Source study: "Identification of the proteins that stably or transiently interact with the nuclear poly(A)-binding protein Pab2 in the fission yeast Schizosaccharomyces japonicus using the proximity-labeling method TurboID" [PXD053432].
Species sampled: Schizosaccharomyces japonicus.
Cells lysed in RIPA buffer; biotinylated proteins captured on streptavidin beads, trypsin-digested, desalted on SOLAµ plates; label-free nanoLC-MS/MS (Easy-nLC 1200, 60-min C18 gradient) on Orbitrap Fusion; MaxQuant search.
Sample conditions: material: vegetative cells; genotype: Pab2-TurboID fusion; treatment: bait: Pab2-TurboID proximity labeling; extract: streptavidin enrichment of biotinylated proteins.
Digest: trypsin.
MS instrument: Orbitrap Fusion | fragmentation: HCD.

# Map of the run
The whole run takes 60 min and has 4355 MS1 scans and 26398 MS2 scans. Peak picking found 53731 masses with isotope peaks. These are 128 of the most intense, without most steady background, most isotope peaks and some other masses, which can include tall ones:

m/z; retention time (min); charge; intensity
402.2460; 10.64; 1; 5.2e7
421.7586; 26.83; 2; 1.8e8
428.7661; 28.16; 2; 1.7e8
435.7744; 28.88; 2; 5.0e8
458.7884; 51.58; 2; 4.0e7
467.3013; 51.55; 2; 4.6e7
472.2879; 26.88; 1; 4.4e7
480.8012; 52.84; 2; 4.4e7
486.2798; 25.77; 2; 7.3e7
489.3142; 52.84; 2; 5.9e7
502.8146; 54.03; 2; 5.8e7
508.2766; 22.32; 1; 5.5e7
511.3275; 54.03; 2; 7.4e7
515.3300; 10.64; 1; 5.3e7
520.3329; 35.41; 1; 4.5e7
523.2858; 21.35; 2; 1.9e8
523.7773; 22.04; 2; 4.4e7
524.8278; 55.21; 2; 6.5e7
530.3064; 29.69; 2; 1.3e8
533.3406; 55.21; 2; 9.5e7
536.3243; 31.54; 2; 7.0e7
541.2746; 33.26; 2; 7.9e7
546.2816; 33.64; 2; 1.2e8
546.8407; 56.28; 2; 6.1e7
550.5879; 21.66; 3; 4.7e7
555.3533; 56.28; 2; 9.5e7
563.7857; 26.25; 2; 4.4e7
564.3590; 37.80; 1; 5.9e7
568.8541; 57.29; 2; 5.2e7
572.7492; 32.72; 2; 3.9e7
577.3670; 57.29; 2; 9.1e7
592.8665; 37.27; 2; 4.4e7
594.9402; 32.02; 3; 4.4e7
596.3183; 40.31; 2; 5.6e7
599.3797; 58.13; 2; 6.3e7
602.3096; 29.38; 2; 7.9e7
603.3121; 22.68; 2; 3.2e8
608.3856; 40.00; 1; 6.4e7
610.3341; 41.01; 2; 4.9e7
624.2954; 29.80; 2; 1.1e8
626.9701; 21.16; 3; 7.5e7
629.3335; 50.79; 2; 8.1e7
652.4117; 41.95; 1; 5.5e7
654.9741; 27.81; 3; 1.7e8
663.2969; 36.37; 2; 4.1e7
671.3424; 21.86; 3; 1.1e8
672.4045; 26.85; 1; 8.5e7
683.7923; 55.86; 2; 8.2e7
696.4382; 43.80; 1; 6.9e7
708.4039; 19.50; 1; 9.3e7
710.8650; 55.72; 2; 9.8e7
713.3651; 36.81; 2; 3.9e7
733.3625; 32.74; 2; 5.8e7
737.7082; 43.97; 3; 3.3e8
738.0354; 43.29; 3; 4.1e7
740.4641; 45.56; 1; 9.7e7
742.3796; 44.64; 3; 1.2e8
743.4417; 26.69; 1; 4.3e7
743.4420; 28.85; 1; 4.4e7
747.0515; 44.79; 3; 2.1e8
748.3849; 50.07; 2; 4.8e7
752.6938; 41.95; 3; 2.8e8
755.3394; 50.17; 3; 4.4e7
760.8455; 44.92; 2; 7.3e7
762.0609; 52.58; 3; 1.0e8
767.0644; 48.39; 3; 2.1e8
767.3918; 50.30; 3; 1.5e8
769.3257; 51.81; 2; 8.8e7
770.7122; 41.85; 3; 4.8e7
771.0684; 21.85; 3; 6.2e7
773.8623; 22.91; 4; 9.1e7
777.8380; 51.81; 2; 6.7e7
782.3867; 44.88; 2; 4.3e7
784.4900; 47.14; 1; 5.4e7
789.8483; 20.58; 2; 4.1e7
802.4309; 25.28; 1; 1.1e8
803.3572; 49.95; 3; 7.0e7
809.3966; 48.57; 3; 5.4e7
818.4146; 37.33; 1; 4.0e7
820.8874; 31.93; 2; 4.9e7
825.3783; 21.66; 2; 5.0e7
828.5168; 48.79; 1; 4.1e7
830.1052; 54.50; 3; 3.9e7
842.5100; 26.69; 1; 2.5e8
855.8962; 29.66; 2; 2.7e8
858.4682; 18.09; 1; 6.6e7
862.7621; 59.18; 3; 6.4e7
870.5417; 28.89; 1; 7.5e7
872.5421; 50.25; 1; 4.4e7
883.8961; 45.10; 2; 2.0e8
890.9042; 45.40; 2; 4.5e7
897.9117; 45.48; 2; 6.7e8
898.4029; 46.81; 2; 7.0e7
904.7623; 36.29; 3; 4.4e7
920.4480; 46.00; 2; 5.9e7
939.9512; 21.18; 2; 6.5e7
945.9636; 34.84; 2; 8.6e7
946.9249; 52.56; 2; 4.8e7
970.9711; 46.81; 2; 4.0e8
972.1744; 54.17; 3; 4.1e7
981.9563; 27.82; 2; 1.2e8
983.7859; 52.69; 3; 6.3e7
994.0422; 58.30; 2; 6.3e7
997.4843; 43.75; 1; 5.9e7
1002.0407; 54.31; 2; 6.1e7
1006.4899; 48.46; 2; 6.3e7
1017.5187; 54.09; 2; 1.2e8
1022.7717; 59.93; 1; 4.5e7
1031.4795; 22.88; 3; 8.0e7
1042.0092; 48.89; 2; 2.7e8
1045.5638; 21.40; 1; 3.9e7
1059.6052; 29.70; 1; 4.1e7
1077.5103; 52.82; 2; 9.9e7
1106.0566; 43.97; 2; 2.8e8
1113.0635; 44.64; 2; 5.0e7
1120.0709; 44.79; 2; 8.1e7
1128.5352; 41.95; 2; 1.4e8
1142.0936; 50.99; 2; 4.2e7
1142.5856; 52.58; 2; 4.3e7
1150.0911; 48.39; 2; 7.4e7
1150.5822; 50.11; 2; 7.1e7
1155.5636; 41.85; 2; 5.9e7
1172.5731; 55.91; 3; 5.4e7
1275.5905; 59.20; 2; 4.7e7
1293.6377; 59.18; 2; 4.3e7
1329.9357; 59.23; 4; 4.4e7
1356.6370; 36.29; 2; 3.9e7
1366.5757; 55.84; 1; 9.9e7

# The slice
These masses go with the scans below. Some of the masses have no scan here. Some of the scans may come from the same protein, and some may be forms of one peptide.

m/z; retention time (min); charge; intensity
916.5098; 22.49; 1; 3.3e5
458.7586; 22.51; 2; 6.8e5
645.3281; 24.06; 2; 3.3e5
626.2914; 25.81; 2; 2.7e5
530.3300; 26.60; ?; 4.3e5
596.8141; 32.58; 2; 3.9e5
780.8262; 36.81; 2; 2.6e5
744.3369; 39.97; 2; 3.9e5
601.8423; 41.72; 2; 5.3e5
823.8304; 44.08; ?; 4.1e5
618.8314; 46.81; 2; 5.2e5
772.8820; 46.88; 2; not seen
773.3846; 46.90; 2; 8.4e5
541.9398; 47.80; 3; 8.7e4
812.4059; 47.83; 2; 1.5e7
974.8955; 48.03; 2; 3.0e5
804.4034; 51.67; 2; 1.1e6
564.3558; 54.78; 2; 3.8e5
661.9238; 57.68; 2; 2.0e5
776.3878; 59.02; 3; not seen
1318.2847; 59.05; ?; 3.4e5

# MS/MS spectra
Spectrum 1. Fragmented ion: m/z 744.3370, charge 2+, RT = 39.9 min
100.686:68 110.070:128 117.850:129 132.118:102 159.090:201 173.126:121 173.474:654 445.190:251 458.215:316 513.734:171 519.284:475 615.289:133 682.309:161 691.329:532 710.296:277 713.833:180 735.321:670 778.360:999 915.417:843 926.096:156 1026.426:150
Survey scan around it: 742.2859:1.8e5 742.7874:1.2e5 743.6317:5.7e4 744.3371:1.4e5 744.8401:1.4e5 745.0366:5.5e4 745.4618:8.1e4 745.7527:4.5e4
Best match: (pyro)-QFWQHSGDGISSR
Confidence: 99%
Peak annotations:
100.686 68 ?
110.070 128 imm. H
117.850 129 ?
132.118 102 ?
159.090 201 imm. W
173.126 121 ?
173.474 654 ?
445.190 251 b3
458.215 316 y9++
513.734 171 y10-NH3++
519.284 475 y5
615.289 133 y11++
682.309 161 a5
691.329 532 y7
710.296 277 b5
713.833 180 ?
735.321 670 precursor-H2O++
778.360 999 y8
915.417 843 y9
926.096 156 ?
1026.426 150 ?

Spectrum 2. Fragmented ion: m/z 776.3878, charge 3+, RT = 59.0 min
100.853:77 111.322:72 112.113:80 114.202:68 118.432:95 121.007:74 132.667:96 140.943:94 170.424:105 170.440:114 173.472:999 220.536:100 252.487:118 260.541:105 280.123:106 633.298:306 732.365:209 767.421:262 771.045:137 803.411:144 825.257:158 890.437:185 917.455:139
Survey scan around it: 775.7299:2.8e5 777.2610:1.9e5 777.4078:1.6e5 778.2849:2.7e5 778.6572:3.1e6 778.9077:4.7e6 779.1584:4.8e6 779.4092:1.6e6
Best match: no peptide assigned

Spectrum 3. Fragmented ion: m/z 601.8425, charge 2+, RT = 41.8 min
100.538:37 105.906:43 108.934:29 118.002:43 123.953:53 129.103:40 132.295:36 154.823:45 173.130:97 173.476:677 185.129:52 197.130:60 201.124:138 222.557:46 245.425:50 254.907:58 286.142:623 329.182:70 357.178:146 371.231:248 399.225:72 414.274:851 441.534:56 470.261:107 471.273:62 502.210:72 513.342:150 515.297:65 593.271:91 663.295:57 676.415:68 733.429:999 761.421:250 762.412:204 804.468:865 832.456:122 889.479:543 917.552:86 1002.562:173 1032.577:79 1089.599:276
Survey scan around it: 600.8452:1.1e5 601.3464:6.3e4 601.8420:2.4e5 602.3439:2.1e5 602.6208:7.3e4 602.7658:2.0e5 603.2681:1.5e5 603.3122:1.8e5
Best match: LGDLAGYVPVAK
Confidence: 99%
Peak annotations:
100.538 37 ?
105.906 43 ?
108.934 29 ?
118.002 43 ?
123.953 53 ?
129.103 40 y1-H2O
132.295 36 ?
154.823 45 ?
173.130 97 ?
173.476 677 ?
185.129 52 internal LA
197.130 60 internal VP
201.124 138 y2-NH3
222.557 46 ?
245.425 50 ?
254.907 58 ?
286.142 623 b3
329.182 70 ?
357.178 146 internal GDLA
371.231 248 a4
399.225 72 b4
414.274 851 y4
441.534 56 ?
470.261 107 b5
471.273 62 ?
502.210 72 ?
513.342 150 y5
515.297 65 ?
593.271 91 ?
663.295 57 ?
676.415 68 y6
733.429 999 y7
761.421 250 ?
762.412 204 ?
804.468 865 y8
832.456 122 ?
889.479 543 ?
917.552 86 y9
1002.562 173 ?
1032.577 79 y10
1089.599 276 y11

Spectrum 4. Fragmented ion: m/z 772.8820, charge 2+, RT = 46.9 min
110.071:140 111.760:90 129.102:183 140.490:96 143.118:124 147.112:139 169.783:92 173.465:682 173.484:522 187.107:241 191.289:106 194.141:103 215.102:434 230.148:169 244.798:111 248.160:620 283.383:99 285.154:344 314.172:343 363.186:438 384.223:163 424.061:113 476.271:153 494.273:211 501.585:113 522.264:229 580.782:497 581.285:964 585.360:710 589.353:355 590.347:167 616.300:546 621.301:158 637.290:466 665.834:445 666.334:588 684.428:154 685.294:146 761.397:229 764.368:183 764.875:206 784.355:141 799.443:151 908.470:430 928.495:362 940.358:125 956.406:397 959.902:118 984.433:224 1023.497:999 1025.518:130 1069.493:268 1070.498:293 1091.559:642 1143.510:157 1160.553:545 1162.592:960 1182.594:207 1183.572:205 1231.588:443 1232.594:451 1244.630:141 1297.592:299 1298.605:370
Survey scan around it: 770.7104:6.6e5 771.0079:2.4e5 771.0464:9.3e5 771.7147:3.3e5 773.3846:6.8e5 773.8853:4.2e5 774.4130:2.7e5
Best match: DVVAHDFGDLLDTK
Confidence: 99%
Peak annotations:
110.071 140 imm. H
111.760 90 ?
129.102 183 y1-H2O
140.490 96 ?
143.118 124 ?
147.112 139 y1
169.783 92 ?
173.465 682 ?
173.484 522 ?
187.107 241 a2
191.289 106 ?
194.141 103 ?
215.102 434 b2
230.148 169 y2-H2O
244.798 111 ?
248.160 620 y2
283.383 99 ?
285.154 344 ?
314.172 343 b3
363.186 438 y3
384.223 163 ?
424.061 113 ?
476.271 153 y4
494.273 211 a5
501.585 113 ?
522.264 229 b5
580.782 497 y10++
581.285 964 ?
585.360 710 ?
589.353 355 y5
590.347 167 ?
616.300 546 y11++
621.301 158 ?
637.290 466 b6
665.834 445 y12++
666.334 588 y12++ iso1
684.428 154 ?
685.294 146 ?
761.397 229 y7
764.368 183 precursor-NH3++
764.875 206 precursor-NH3++ iso1
784.355 141 b7
799.443 151 ?
908.470 430 y8
928.495 362 ?
940.358 125 ?
956.406 397 b9
959.902 118 ?
984.433 224 ?
1023.497 999 y9
1025.518 130 ?
1069.493 268 b10
1070.498 293 b10 iso1
1091.559 642 ?
1143.510 157 ?
1160.553 545 y10
1162.592 960 ?
1182.594 207 ?
1183.572 205 ?
1231.588 443 y11
1232.594 451 y11 iso1
1244.630 141 ?
1297.592 299 b12
1298.605 370 b12 iso1

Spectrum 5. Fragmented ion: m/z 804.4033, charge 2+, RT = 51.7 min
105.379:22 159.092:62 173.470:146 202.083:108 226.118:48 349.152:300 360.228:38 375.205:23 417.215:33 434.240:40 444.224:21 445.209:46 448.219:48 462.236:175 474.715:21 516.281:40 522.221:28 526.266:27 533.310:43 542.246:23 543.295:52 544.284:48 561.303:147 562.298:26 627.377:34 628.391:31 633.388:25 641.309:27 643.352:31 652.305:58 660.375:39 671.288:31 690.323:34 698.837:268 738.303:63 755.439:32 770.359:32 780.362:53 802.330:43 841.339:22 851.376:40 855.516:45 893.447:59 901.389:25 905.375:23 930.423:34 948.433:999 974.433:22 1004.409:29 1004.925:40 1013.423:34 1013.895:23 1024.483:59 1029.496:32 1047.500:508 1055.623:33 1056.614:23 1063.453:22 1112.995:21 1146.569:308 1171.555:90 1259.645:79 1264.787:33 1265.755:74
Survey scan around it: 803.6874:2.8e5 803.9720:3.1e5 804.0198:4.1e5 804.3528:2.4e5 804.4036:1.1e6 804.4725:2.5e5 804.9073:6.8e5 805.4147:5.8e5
Best match: SNFLVVPLTDDEMK
Confidence: 99%
Peak annotations:
105.379 22 ?
159.092 62 ?
173.470 146 ?
202.083 108 b2
226.118 48 ?
349.152 300 b3
360.228 38 internal FLV
375.205 23 internal NFL
417.215 33 ?
434.240 40 a4
444.224 21 b4-H2O
445.209 46 b4-NH3
448.219 48 ?
462.236 175 b4
474.715 21 y8++
516.281 40 ?
522.221 28 y4
526.266 27 ?
533.310 43 a5
542.246 23 internal PLTDD
543.295 52 b5-H2O
544.284 48 b5-NH3
561.303 147 b5
562.298 26 ?
627.377 34 ?
628.391 31 ?
633.388 25 ?
641.309 27 ?
643.352 31 b6-NH3
652.305 58 ?
660.375 39 b6
671.288 31 internal PLTDDE
690.323 34 ?
698.837 268 ?
738.303 63 y6
755.439 32 ?
770.359 32 ?
780.362 53 ?
802.330 43 ?
841.339 22 ?
851.376 40 y7
855.516 45 ?
893.447 59 ?
901.389 25 ?
905.375 23 ?
930.423 34 y8-H2O
948.433 999 y8
974.433 22 ?
1004.409 29 ?
1004.925 40 ?
1013.423 34 ?
1013.895 23 ?
1024.483 59 ?
1029.496 32 y9-H2O
1047.500 508 y9
1055.623 33 ?
1056.614 23 ?
1063.453 22 ?
1112.995 21 ?
1146.569 308 y10
1171.555 90 ?
1259.645 79 y11
1264.787 33 ?
1265.755 74 ?
Looks chimeric with: VIPQFMLQGGDFTR, charge 2, m/z 804.92; its peaks: y6 652.305, y7 780.362, y8 893.447, y9 1024.483, y10 1171.555

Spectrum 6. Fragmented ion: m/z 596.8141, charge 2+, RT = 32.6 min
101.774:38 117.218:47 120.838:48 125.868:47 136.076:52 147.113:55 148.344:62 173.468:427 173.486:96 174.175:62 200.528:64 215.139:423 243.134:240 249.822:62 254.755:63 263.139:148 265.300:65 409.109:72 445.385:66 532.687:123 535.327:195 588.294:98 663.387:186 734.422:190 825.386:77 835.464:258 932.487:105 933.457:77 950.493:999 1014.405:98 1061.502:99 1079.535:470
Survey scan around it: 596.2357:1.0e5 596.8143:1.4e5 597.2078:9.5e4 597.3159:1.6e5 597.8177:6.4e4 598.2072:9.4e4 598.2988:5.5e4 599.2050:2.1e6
Best match: IEDTAQLQFK
Confidence: 99%
Peak annotations:
101.774 38 ?
117.218 47 ?
120.838 48 ?
125.868 47 ?
136.076 52 ?
147.113 55 y1
148.344 62 ?
173.468 427 ?
173.486 96 ?
174.175 62 ?
200.528 64 ?
215.139 423 a2
243.134 240 b2
249.822 62 ?
254.755 63 ?
263.139 148 ?
265.300 65 ?
409.109 72 ?
445.385 66 ?
532.687 123 ?
535.327 195 y4
588.294 98 precursor-NH3++
663.387 186 y5
734.422 190 y6
825.386 77 ?
835.464 258 y7
932.487 105 y8-H2O
933.457 77 y8-NH3
950.493 999 y8
1014.405 98 ?
1061.502 99 ?
1079.535 470 y9

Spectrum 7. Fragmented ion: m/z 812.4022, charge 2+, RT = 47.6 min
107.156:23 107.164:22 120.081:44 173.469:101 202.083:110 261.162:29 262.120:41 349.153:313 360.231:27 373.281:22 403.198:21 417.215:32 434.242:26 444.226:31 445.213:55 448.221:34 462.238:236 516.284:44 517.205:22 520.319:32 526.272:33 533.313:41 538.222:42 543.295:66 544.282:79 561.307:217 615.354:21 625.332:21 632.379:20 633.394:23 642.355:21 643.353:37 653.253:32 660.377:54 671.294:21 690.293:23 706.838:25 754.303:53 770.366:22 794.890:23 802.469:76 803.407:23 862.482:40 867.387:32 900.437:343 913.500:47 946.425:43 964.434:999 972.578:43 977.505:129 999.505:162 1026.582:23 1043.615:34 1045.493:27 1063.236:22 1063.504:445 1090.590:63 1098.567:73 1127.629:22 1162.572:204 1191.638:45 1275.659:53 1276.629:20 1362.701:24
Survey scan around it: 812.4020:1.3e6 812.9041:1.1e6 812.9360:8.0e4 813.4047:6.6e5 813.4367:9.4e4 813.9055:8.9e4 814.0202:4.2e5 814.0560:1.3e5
Compared with scan 5, this peptide measures about 16.00 Da heavier. The peaks in common include that scan's b2, b3, b4, b5 and b6. Shifted by that mass: that scan's y4 to 538.222, y6 to 754.303, y7 to 867.387, y8 to 964.434, y9 to 1063.504.
Best match: SNFLVVPLTDDEM(ox)K
Confidence: 99%
Peak annotations:
107.156 23 ?
107.164 22 ?
120.081 44 imm. F
173.469 101 ?
202.083 110 b2
261.162 29 internal FL
262.120 41 internal NF
349.153 313 b3
360.231 27 internal FLV
373.281 22 ?
403.198 21 ?
417.215 32 ?
434.242 26 a4
444.226 31 b4-H2O
445.213 55 b4-NH3
448.221 34 ?
462.238 236 b4
516.284 44 ?
517.205 22 ?
520.319 32 ?
526.272 33 ?
533.313 41 a5
538.222 42 y4
543.295 66 b5-H2O
544.282 79 b5-NH3
561.307 217 b5
615.354 21 ?
625.332 21 ?
632.379 20 a6
633.394 23 ?
642.355 21 ?
643.353 37 b6-NH3
653.253 32 y5
660.377 54 b6
671.294 21 internal PLTDDE
690.293 23 ?
706.838 25 ?
754.303 53 y6
770.366 22 ?
794.890 23 ?
802.469 76 ?
803.407 23 precursor-H2O++
862.482 40 ?
867.387 32 y7
900.437 343 y8-CH4SO
913.500 47 ?
946.425 43 y8-H2O
964.434 999 y8
972.578 43 ?
977.505 129 ?
999.505 162 y9-CH4SO
1026.582 23 ?
1043.615 34 ?
1045.493 27 y9-H2O
1063.236 22 ?
1063.504 445 y9
1090.590 63 ?
1098.567 73 ?
1127.629 22 ?
1162.572 204 y10
1191.638 45 ?
1275.659 53 y11
1276.629 20 ?
1362.701 24 ?

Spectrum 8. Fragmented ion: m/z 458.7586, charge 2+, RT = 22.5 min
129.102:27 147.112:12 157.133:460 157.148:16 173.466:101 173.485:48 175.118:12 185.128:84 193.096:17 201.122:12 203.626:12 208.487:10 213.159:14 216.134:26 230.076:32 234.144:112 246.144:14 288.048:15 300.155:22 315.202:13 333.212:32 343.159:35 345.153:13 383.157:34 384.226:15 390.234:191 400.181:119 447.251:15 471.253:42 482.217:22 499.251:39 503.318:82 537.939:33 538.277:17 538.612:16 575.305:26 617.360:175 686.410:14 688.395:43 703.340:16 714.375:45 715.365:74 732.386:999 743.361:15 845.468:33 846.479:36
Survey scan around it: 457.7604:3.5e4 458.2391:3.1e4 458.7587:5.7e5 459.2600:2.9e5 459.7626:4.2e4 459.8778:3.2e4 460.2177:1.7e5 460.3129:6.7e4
Best match: AIDNIGVSK
Confidence: 99%
Peak annotations:
129.102 27 y1-H2O
147.112 12 y1
157.133 460 a2
157.148 16 ?
173.466 101 ?
173.485 48 ?
175.118 12 ?
185.128 84 b2
193.096 17 ?
201.122 12 ?
203.626 12 ?
208.487 10 ?
213.159 14 ?
216.134 26 y2-H2O
230.076 32 internal DN
234.144 112 y2
246.144 14 ?
288.048 15 ?
300.155 22 b3
315.202 13 y3-H2O
333.212 32 y3
343.159 35 internal IDN
345.153 13 ?
383.157 34 ?
384.226 15 internal NIGV
390.234 191 y4
400.181 119 internal DNIG
447.251 15 ?
471.253 42 ?
482.217 22 ?
499.251 39 ?
503.318 82 y5
537.939 33 ?
538.277 17 ?
538.612 16 ?
575.305 26 ?
617.360 175 y6
686.410 14 ?
688.395 43 ?
703.340 16 ?
714.375 45 y7-H2O
715.365 74 y7-NH3
732.386 999 y7
743.361 15 ?
845.468 33 y8
846.479 36 ?

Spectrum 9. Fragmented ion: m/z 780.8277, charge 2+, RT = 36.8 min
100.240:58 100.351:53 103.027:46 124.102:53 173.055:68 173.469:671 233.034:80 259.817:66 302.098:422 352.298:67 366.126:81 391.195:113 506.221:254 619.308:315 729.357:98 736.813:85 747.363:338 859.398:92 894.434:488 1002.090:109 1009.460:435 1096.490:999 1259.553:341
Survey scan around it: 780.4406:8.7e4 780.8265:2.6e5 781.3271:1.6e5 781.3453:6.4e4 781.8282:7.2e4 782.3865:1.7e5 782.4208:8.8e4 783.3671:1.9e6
Best match: DGEYSDFQLDSER
Confidence: 99%
Peak annotations:
100.240 58 ?
100.351 53 ?
103.027 46 ?
124.102 53 ?
173.055 68 b2
173.469 671 ?
233.034 80 ?
259.817 66 ?
302.098 422 b3
352.298 67 ?
366.126 81 ?
391.195 113 y3
506.221 254 y4
619.308 315 y5
729.357 98 y6-H2O
736.813 85 ?
747.363 338 y6
859.398 92 ?
894.434 488 y7
1002.090 109 ?
1009.460 435 y8
1096.490 999 y9
1259.553 341 y10

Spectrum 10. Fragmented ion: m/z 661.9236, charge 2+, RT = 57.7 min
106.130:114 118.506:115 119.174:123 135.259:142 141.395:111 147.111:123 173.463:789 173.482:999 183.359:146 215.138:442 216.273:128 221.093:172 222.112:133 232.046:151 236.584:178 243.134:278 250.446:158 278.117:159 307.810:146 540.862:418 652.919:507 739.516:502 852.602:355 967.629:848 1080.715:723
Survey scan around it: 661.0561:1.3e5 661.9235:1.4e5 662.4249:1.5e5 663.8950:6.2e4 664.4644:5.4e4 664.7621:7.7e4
Best match: EILDLLRPIIK
Confidence: 90%
Peak annotations:
106.130 114 ?
118.506 115 ?
119.174 123 ?
135.259 142 ?
141.395 111 ?
147.111 123 y1
173.463 789 ?
173.482 999 ?
183.359 146 ?
215.138 442 a2
216.273 128 ?
221.093 172 ?
222.112 133 ?
232.046 151 ?
236.584 178 ?
243.134 278 b2
250.446 158 ?
278.117 159 ?
307.810 146 ?
540.862 418 y9++
652.919 507 precursor-H2O++
739.516 502 y6
852.602 355 y7
967.629 848 y8
1080.715 723 y9

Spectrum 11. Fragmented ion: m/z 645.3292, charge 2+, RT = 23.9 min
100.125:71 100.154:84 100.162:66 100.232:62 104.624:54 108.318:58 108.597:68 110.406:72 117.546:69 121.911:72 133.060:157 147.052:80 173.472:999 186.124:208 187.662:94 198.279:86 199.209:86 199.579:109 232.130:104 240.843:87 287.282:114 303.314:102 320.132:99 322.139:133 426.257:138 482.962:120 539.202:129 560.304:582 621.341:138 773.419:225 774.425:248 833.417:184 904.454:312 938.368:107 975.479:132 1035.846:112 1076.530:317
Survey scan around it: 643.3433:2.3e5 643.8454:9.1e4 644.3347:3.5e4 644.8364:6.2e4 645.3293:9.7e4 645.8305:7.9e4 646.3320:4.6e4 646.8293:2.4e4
Best match: NVTAAC(cam)IPTNTK
Confidence: 90%
Peak annotations:
100.125 71 ?
100.154 84 ?
100.162 66 ?
100.232 62 ?
104.624 54 ?
108.318 58 ?
108.597 68 ?
110.406 72 ?
117.546 69 ?
121.911 72 ?
133.060 157 ?
147.052 80 ?
173.472 999 ?
186.124 208 a2
187.662 94 ?
198.279 86 ?
199.209 86 ?
199.579 109 ?
232.130 104 ?
240.843 87 ?
287.282 114 ?
303.314 102 ?
320.132 99 ?
322.139 133 ?
426.257 138 ?
482.962 120 ?
539.202 129 ?
560.304 582 y5
621.341 138 ?
773.419 225 ?
774.425 248 ?
833.417 184 y7
904.454 312 y8
938.368 107 ?
975.479 132 y9
1035.846 112 ?
1076.530 317 y10

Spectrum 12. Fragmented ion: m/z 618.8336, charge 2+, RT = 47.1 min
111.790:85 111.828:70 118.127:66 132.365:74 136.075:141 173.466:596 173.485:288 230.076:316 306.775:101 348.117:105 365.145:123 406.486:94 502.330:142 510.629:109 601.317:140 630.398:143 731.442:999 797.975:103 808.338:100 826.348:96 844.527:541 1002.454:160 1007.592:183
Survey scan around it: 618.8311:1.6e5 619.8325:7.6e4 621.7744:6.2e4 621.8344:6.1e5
Best match: DNYLTQLTLR
Confidence: 99%
Peak annotations:
111.790 85 ?
111.828 70 ?
118.127 66 ?
132.365 74 ?
136.075 141 imm. Y
173.466 596 ?
173.485 288 ?
230.076 316 b2
306.775 101 ?
348.117 105 ?
365.145 123 a3
406.486 94 ?
502.330 142 y4
510.629 109 ?
601.317 140 ?
630.398 143 y5
731.442 999 y6
797.975 103 ?
808.338 100 ?
826.348 96 ?
844.527 541 y7
1002.454 160 ?
1007.592 183 y8

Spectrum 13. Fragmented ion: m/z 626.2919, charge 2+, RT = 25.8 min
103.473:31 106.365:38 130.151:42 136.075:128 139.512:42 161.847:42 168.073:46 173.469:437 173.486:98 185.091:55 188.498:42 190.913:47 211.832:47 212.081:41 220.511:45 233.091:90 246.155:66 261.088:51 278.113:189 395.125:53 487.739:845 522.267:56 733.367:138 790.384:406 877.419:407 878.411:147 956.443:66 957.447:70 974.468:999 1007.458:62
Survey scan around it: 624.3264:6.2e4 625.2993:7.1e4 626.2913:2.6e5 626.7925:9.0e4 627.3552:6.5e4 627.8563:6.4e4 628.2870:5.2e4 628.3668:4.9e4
Best match: YNPSGPNFEAR
Confidence: 99%
Peak annotations:
103.473 31 ?
106.365 38 ?
130.151 42 ?
136.075 128 imm. Y
139.512 42 ?
161.847 42 ?
168.073 46 ?
173.469 437 ?
173.486 98 ?
185.091 55 internal PS
188.498 42 ?
190.913 47 ?
211.832 47 ?
212.081 41 ?
220.511 45 ?
233.091 90 ?
246.155 66 y2
261.088 51 b2-NH3
278.113 189 b2
395.125 53 ?
487.739 845 y9++
522.267 56 y4
733.367 138 y6
790.384 406 y7
877.419 407 y8
878.411 147 ?
956.443 66 ?
957.447 70 y9-NH3
974.468 999 y9
1007.458 62 ?

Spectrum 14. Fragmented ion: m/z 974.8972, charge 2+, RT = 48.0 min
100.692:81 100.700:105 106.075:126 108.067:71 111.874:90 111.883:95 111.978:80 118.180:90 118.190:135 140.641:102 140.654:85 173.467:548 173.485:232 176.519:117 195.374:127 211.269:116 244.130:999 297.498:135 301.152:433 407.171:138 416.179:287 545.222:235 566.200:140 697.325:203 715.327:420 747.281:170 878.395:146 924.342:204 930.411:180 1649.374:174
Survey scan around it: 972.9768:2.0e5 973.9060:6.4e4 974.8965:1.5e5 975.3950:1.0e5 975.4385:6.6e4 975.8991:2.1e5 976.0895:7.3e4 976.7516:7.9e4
Best match: VFC(cam)NENC(cam)FYGLEDGPQ
Confidence: 99%
Peak annotations:
100.692 81 ?
100.700 105 ?
106.075 126 ?
108.067 71 ?
111.874 90 ?
111.883 95 ?
111.978 80 ?
118.180 90 ?
118.190 135 ?
140.641 102 ?
140.654 85 ?
173.467 548 ?
173.485 232 ?
176.519 117 ?
195.374 127 ?
211.269 116 ?
244.130 999 y2
297.498 135 ?
301.152 433 y3
407.171 138 ?
416.179 287 y4
545.222 235 y5
566.200 140 ?
697.325 203 y7-H2O
715.327 420 y7
747.281 170 b6-NH3
878.395 146 y8
924.342 204 b7
930.411 180 ?
1649.374 174 ?

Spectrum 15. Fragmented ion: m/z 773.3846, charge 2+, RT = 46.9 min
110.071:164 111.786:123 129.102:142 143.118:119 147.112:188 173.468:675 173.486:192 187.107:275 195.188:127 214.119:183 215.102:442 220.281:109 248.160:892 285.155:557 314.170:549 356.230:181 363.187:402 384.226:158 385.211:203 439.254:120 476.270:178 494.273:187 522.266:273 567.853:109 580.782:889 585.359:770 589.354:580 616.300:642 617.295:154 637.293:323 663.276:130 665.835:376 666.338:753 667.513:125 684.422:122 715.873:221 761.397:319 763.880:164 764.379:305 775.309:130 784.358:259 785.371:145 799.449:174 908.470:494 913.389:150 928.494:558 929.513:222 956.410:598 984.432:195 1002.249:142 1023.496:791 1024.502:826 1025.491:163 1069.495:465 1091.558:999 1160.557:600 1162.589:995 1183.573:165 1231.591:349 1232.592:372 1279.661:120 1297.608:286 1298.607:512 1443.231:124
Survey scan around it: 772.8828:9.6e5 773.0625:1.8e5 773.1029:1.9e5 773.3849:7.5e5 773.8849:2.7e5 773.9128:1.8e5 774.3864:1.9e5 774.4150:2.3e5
Best match: DVVAHDFGDLLDTK selected as M+1
Confidence: 99%
Peak annotations:
110.071 164 imm. H
111.786 123 ?
129.102 142 y1-H2O
143.118 119 ?
147.112 188 y1
173.468 675 ?
173.486 192 ?
187.107 275 a2
195.188 127 ?
214.119 183 ?
215.102 442 b2
220.281 109 ?
248.160 892 y2
285.155 557 ?
314.170 549 b3
356.230 181 ?
363.187 402 y3
384.226 158 ?
385.211 203 b4
439.254 120 ?
476.270 178 y4
494.273 187 a5
522.266 273 b5
567.853 109 ?
580.782 889 y10++
585.359 770 ?
589.354 580 y5
616.300 642 y11++
617.295 154 ?
637.293 323 b6
663.276 130 ?
665.835 376 y12++
666.338 753 y12++ iso1
667.513 125 ?
684.422 122 ?
715.873 221 ?
761.397 319 y7
763.880 164 precursor-H2O++
764.379 305 precursor-H2O++ iso1
775.309 130 ?
784.358 259 b7
785.371 145 ?
799.449 174 ?
908.470 494 y8
913.389 150 ?
928.494 558 ?
929.513 222 ?
956.410 598 b9
984.432 195 ?
1002.249 142 ?
1023.496 791 y9
1024.502 826 y9 iso1
1025.491 163 ?
1069.495 465 b10
1091.558 999 ?
1160.557 600 y10
1162.589 995 ?
1183.573 165 ?
1231.591 349 y11
1232.592 372 y11 iso1
1279.661 120 ?
1297.608 286 b12
1298.607 512 b12 iso1
1443.231 124 ?

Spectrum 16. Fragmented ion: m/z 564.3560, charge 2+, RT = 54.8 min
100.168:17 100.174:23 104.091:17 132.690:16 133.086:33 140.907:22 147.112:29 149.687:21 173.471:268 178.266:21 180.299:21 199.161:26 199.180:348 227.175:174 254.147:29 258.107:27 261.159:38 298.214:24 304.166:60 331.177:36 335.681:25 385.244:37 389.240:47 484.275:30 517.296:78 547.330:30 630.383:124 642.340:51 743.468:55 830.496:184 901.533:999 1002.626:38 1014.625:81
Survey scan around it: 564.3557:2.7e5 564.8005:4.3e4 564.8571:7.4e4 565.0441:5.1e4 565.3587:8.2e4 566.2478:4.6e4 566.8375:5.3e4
Best match: LIASLLQELK
Confidence: 99%
Peak annotations:
100.168 17 ?
100.174 23 ?
104.091 17 ?
132.690 16 ?
133.086 33 ?
140.907 22 ?
147.112 29 y1
149.687 21 ?
173.471 268 ?
178.266 21 ?
180.299 21 ?
199.161 26 ?
199.180 348 a2
227.175 174 b2
254.147 29 ?
258.107 27 internal QE
261.159 38 ?
298.214 24 b3
304.166 60 ?
331.177 36 ?
335.681 25 ?
385.244 37 b4
389.240 47 y3
484.275 30 internal LLQE
517.296 78 y4
547.330 30 ?
630.383 124 y5
642.340 51 ?
743.468 55 y6
830.496 184 y7
901.533 999 y8
1002.626 38 ?
1014.625 81 y9

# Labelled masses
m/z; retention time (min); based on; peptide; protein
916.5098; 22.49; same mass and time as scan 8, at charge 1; AIDNIGVSK; Glucose 1-dehydrogenase (B6JZH0)
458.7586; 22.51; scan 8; AIDNIGVSK; Glucose 1-dehydrogenase (B6JZH0)
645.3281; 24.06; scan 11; NVTAAC(cam)IPTNTK; sir1
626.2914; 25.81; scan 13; YNPSGPNFEAR; met3
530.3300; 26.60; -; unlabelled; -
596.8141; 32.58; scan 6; IEDTAQLQFK; sir1
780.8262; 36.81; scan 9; DGEYSDFQLDSER; sir1
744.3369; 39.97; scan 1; (pyro)-QFWQHSGDGISSR; met3
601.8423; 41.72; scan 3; LGDLAGYVPVAK; sir1
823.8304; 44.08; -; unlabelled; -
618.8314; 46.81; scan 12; DNYLTQLTLR; sir1
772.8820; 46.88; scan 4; DVVAHDFGDLLDTK; met3
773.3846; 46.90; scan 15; DVVAHDFGDLLDTK selected as M+1; met3
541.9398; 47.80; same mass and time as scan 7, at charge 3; SNFLVVPLTDDEM(ox)K; Glucose 1-dehydrogenase (B6JZH0)
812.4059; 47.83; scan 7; SNFLVVPLTDDEM(ox)K; Glucose 1-dehydrogenase (B6JZH0)
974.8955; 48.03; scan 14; VFC(cam)NENC(cam)FYGLEDGPQ; Glucose 1-dehydrogenase (B6JZH0)
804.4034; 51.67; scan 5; SNFLVVPLTDDEMK; Glucose 1-dehydrogenase (B6JZH0)
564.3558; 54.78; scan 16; LIASLLQELK; sir1
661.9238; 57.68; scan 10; EILDLLRPIIK; sir1
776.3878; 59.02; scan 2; unlabelled; -
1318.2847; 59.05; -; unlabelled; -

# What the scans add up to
- Scans 1, 4, 13 and 15: 3 peptides of cystathionine gamma-synthase (met3, B6K3B8). These scans cover residues 120-133, 154-166 and 506-516 of its 606 residues.
- Scans 3, 6, 9, 10, 11, 12 and 16: 7 peptides of assimilatory sulfite reductase (NADPH) (sir1, B6K8E8). These scans cover residues 350-359, 640-652, 664-673, 1017-1028, 1144-1155, 1243-1252 and 1408-1418 of its 1461 residues.
- Scans 5, 7, 8 and 14: 3 peptides of Glucose 1-dehydrogenase (SJAG_02010, B6JZH0). These scans cover residues 278-300 and 307-322 of its 322 residues.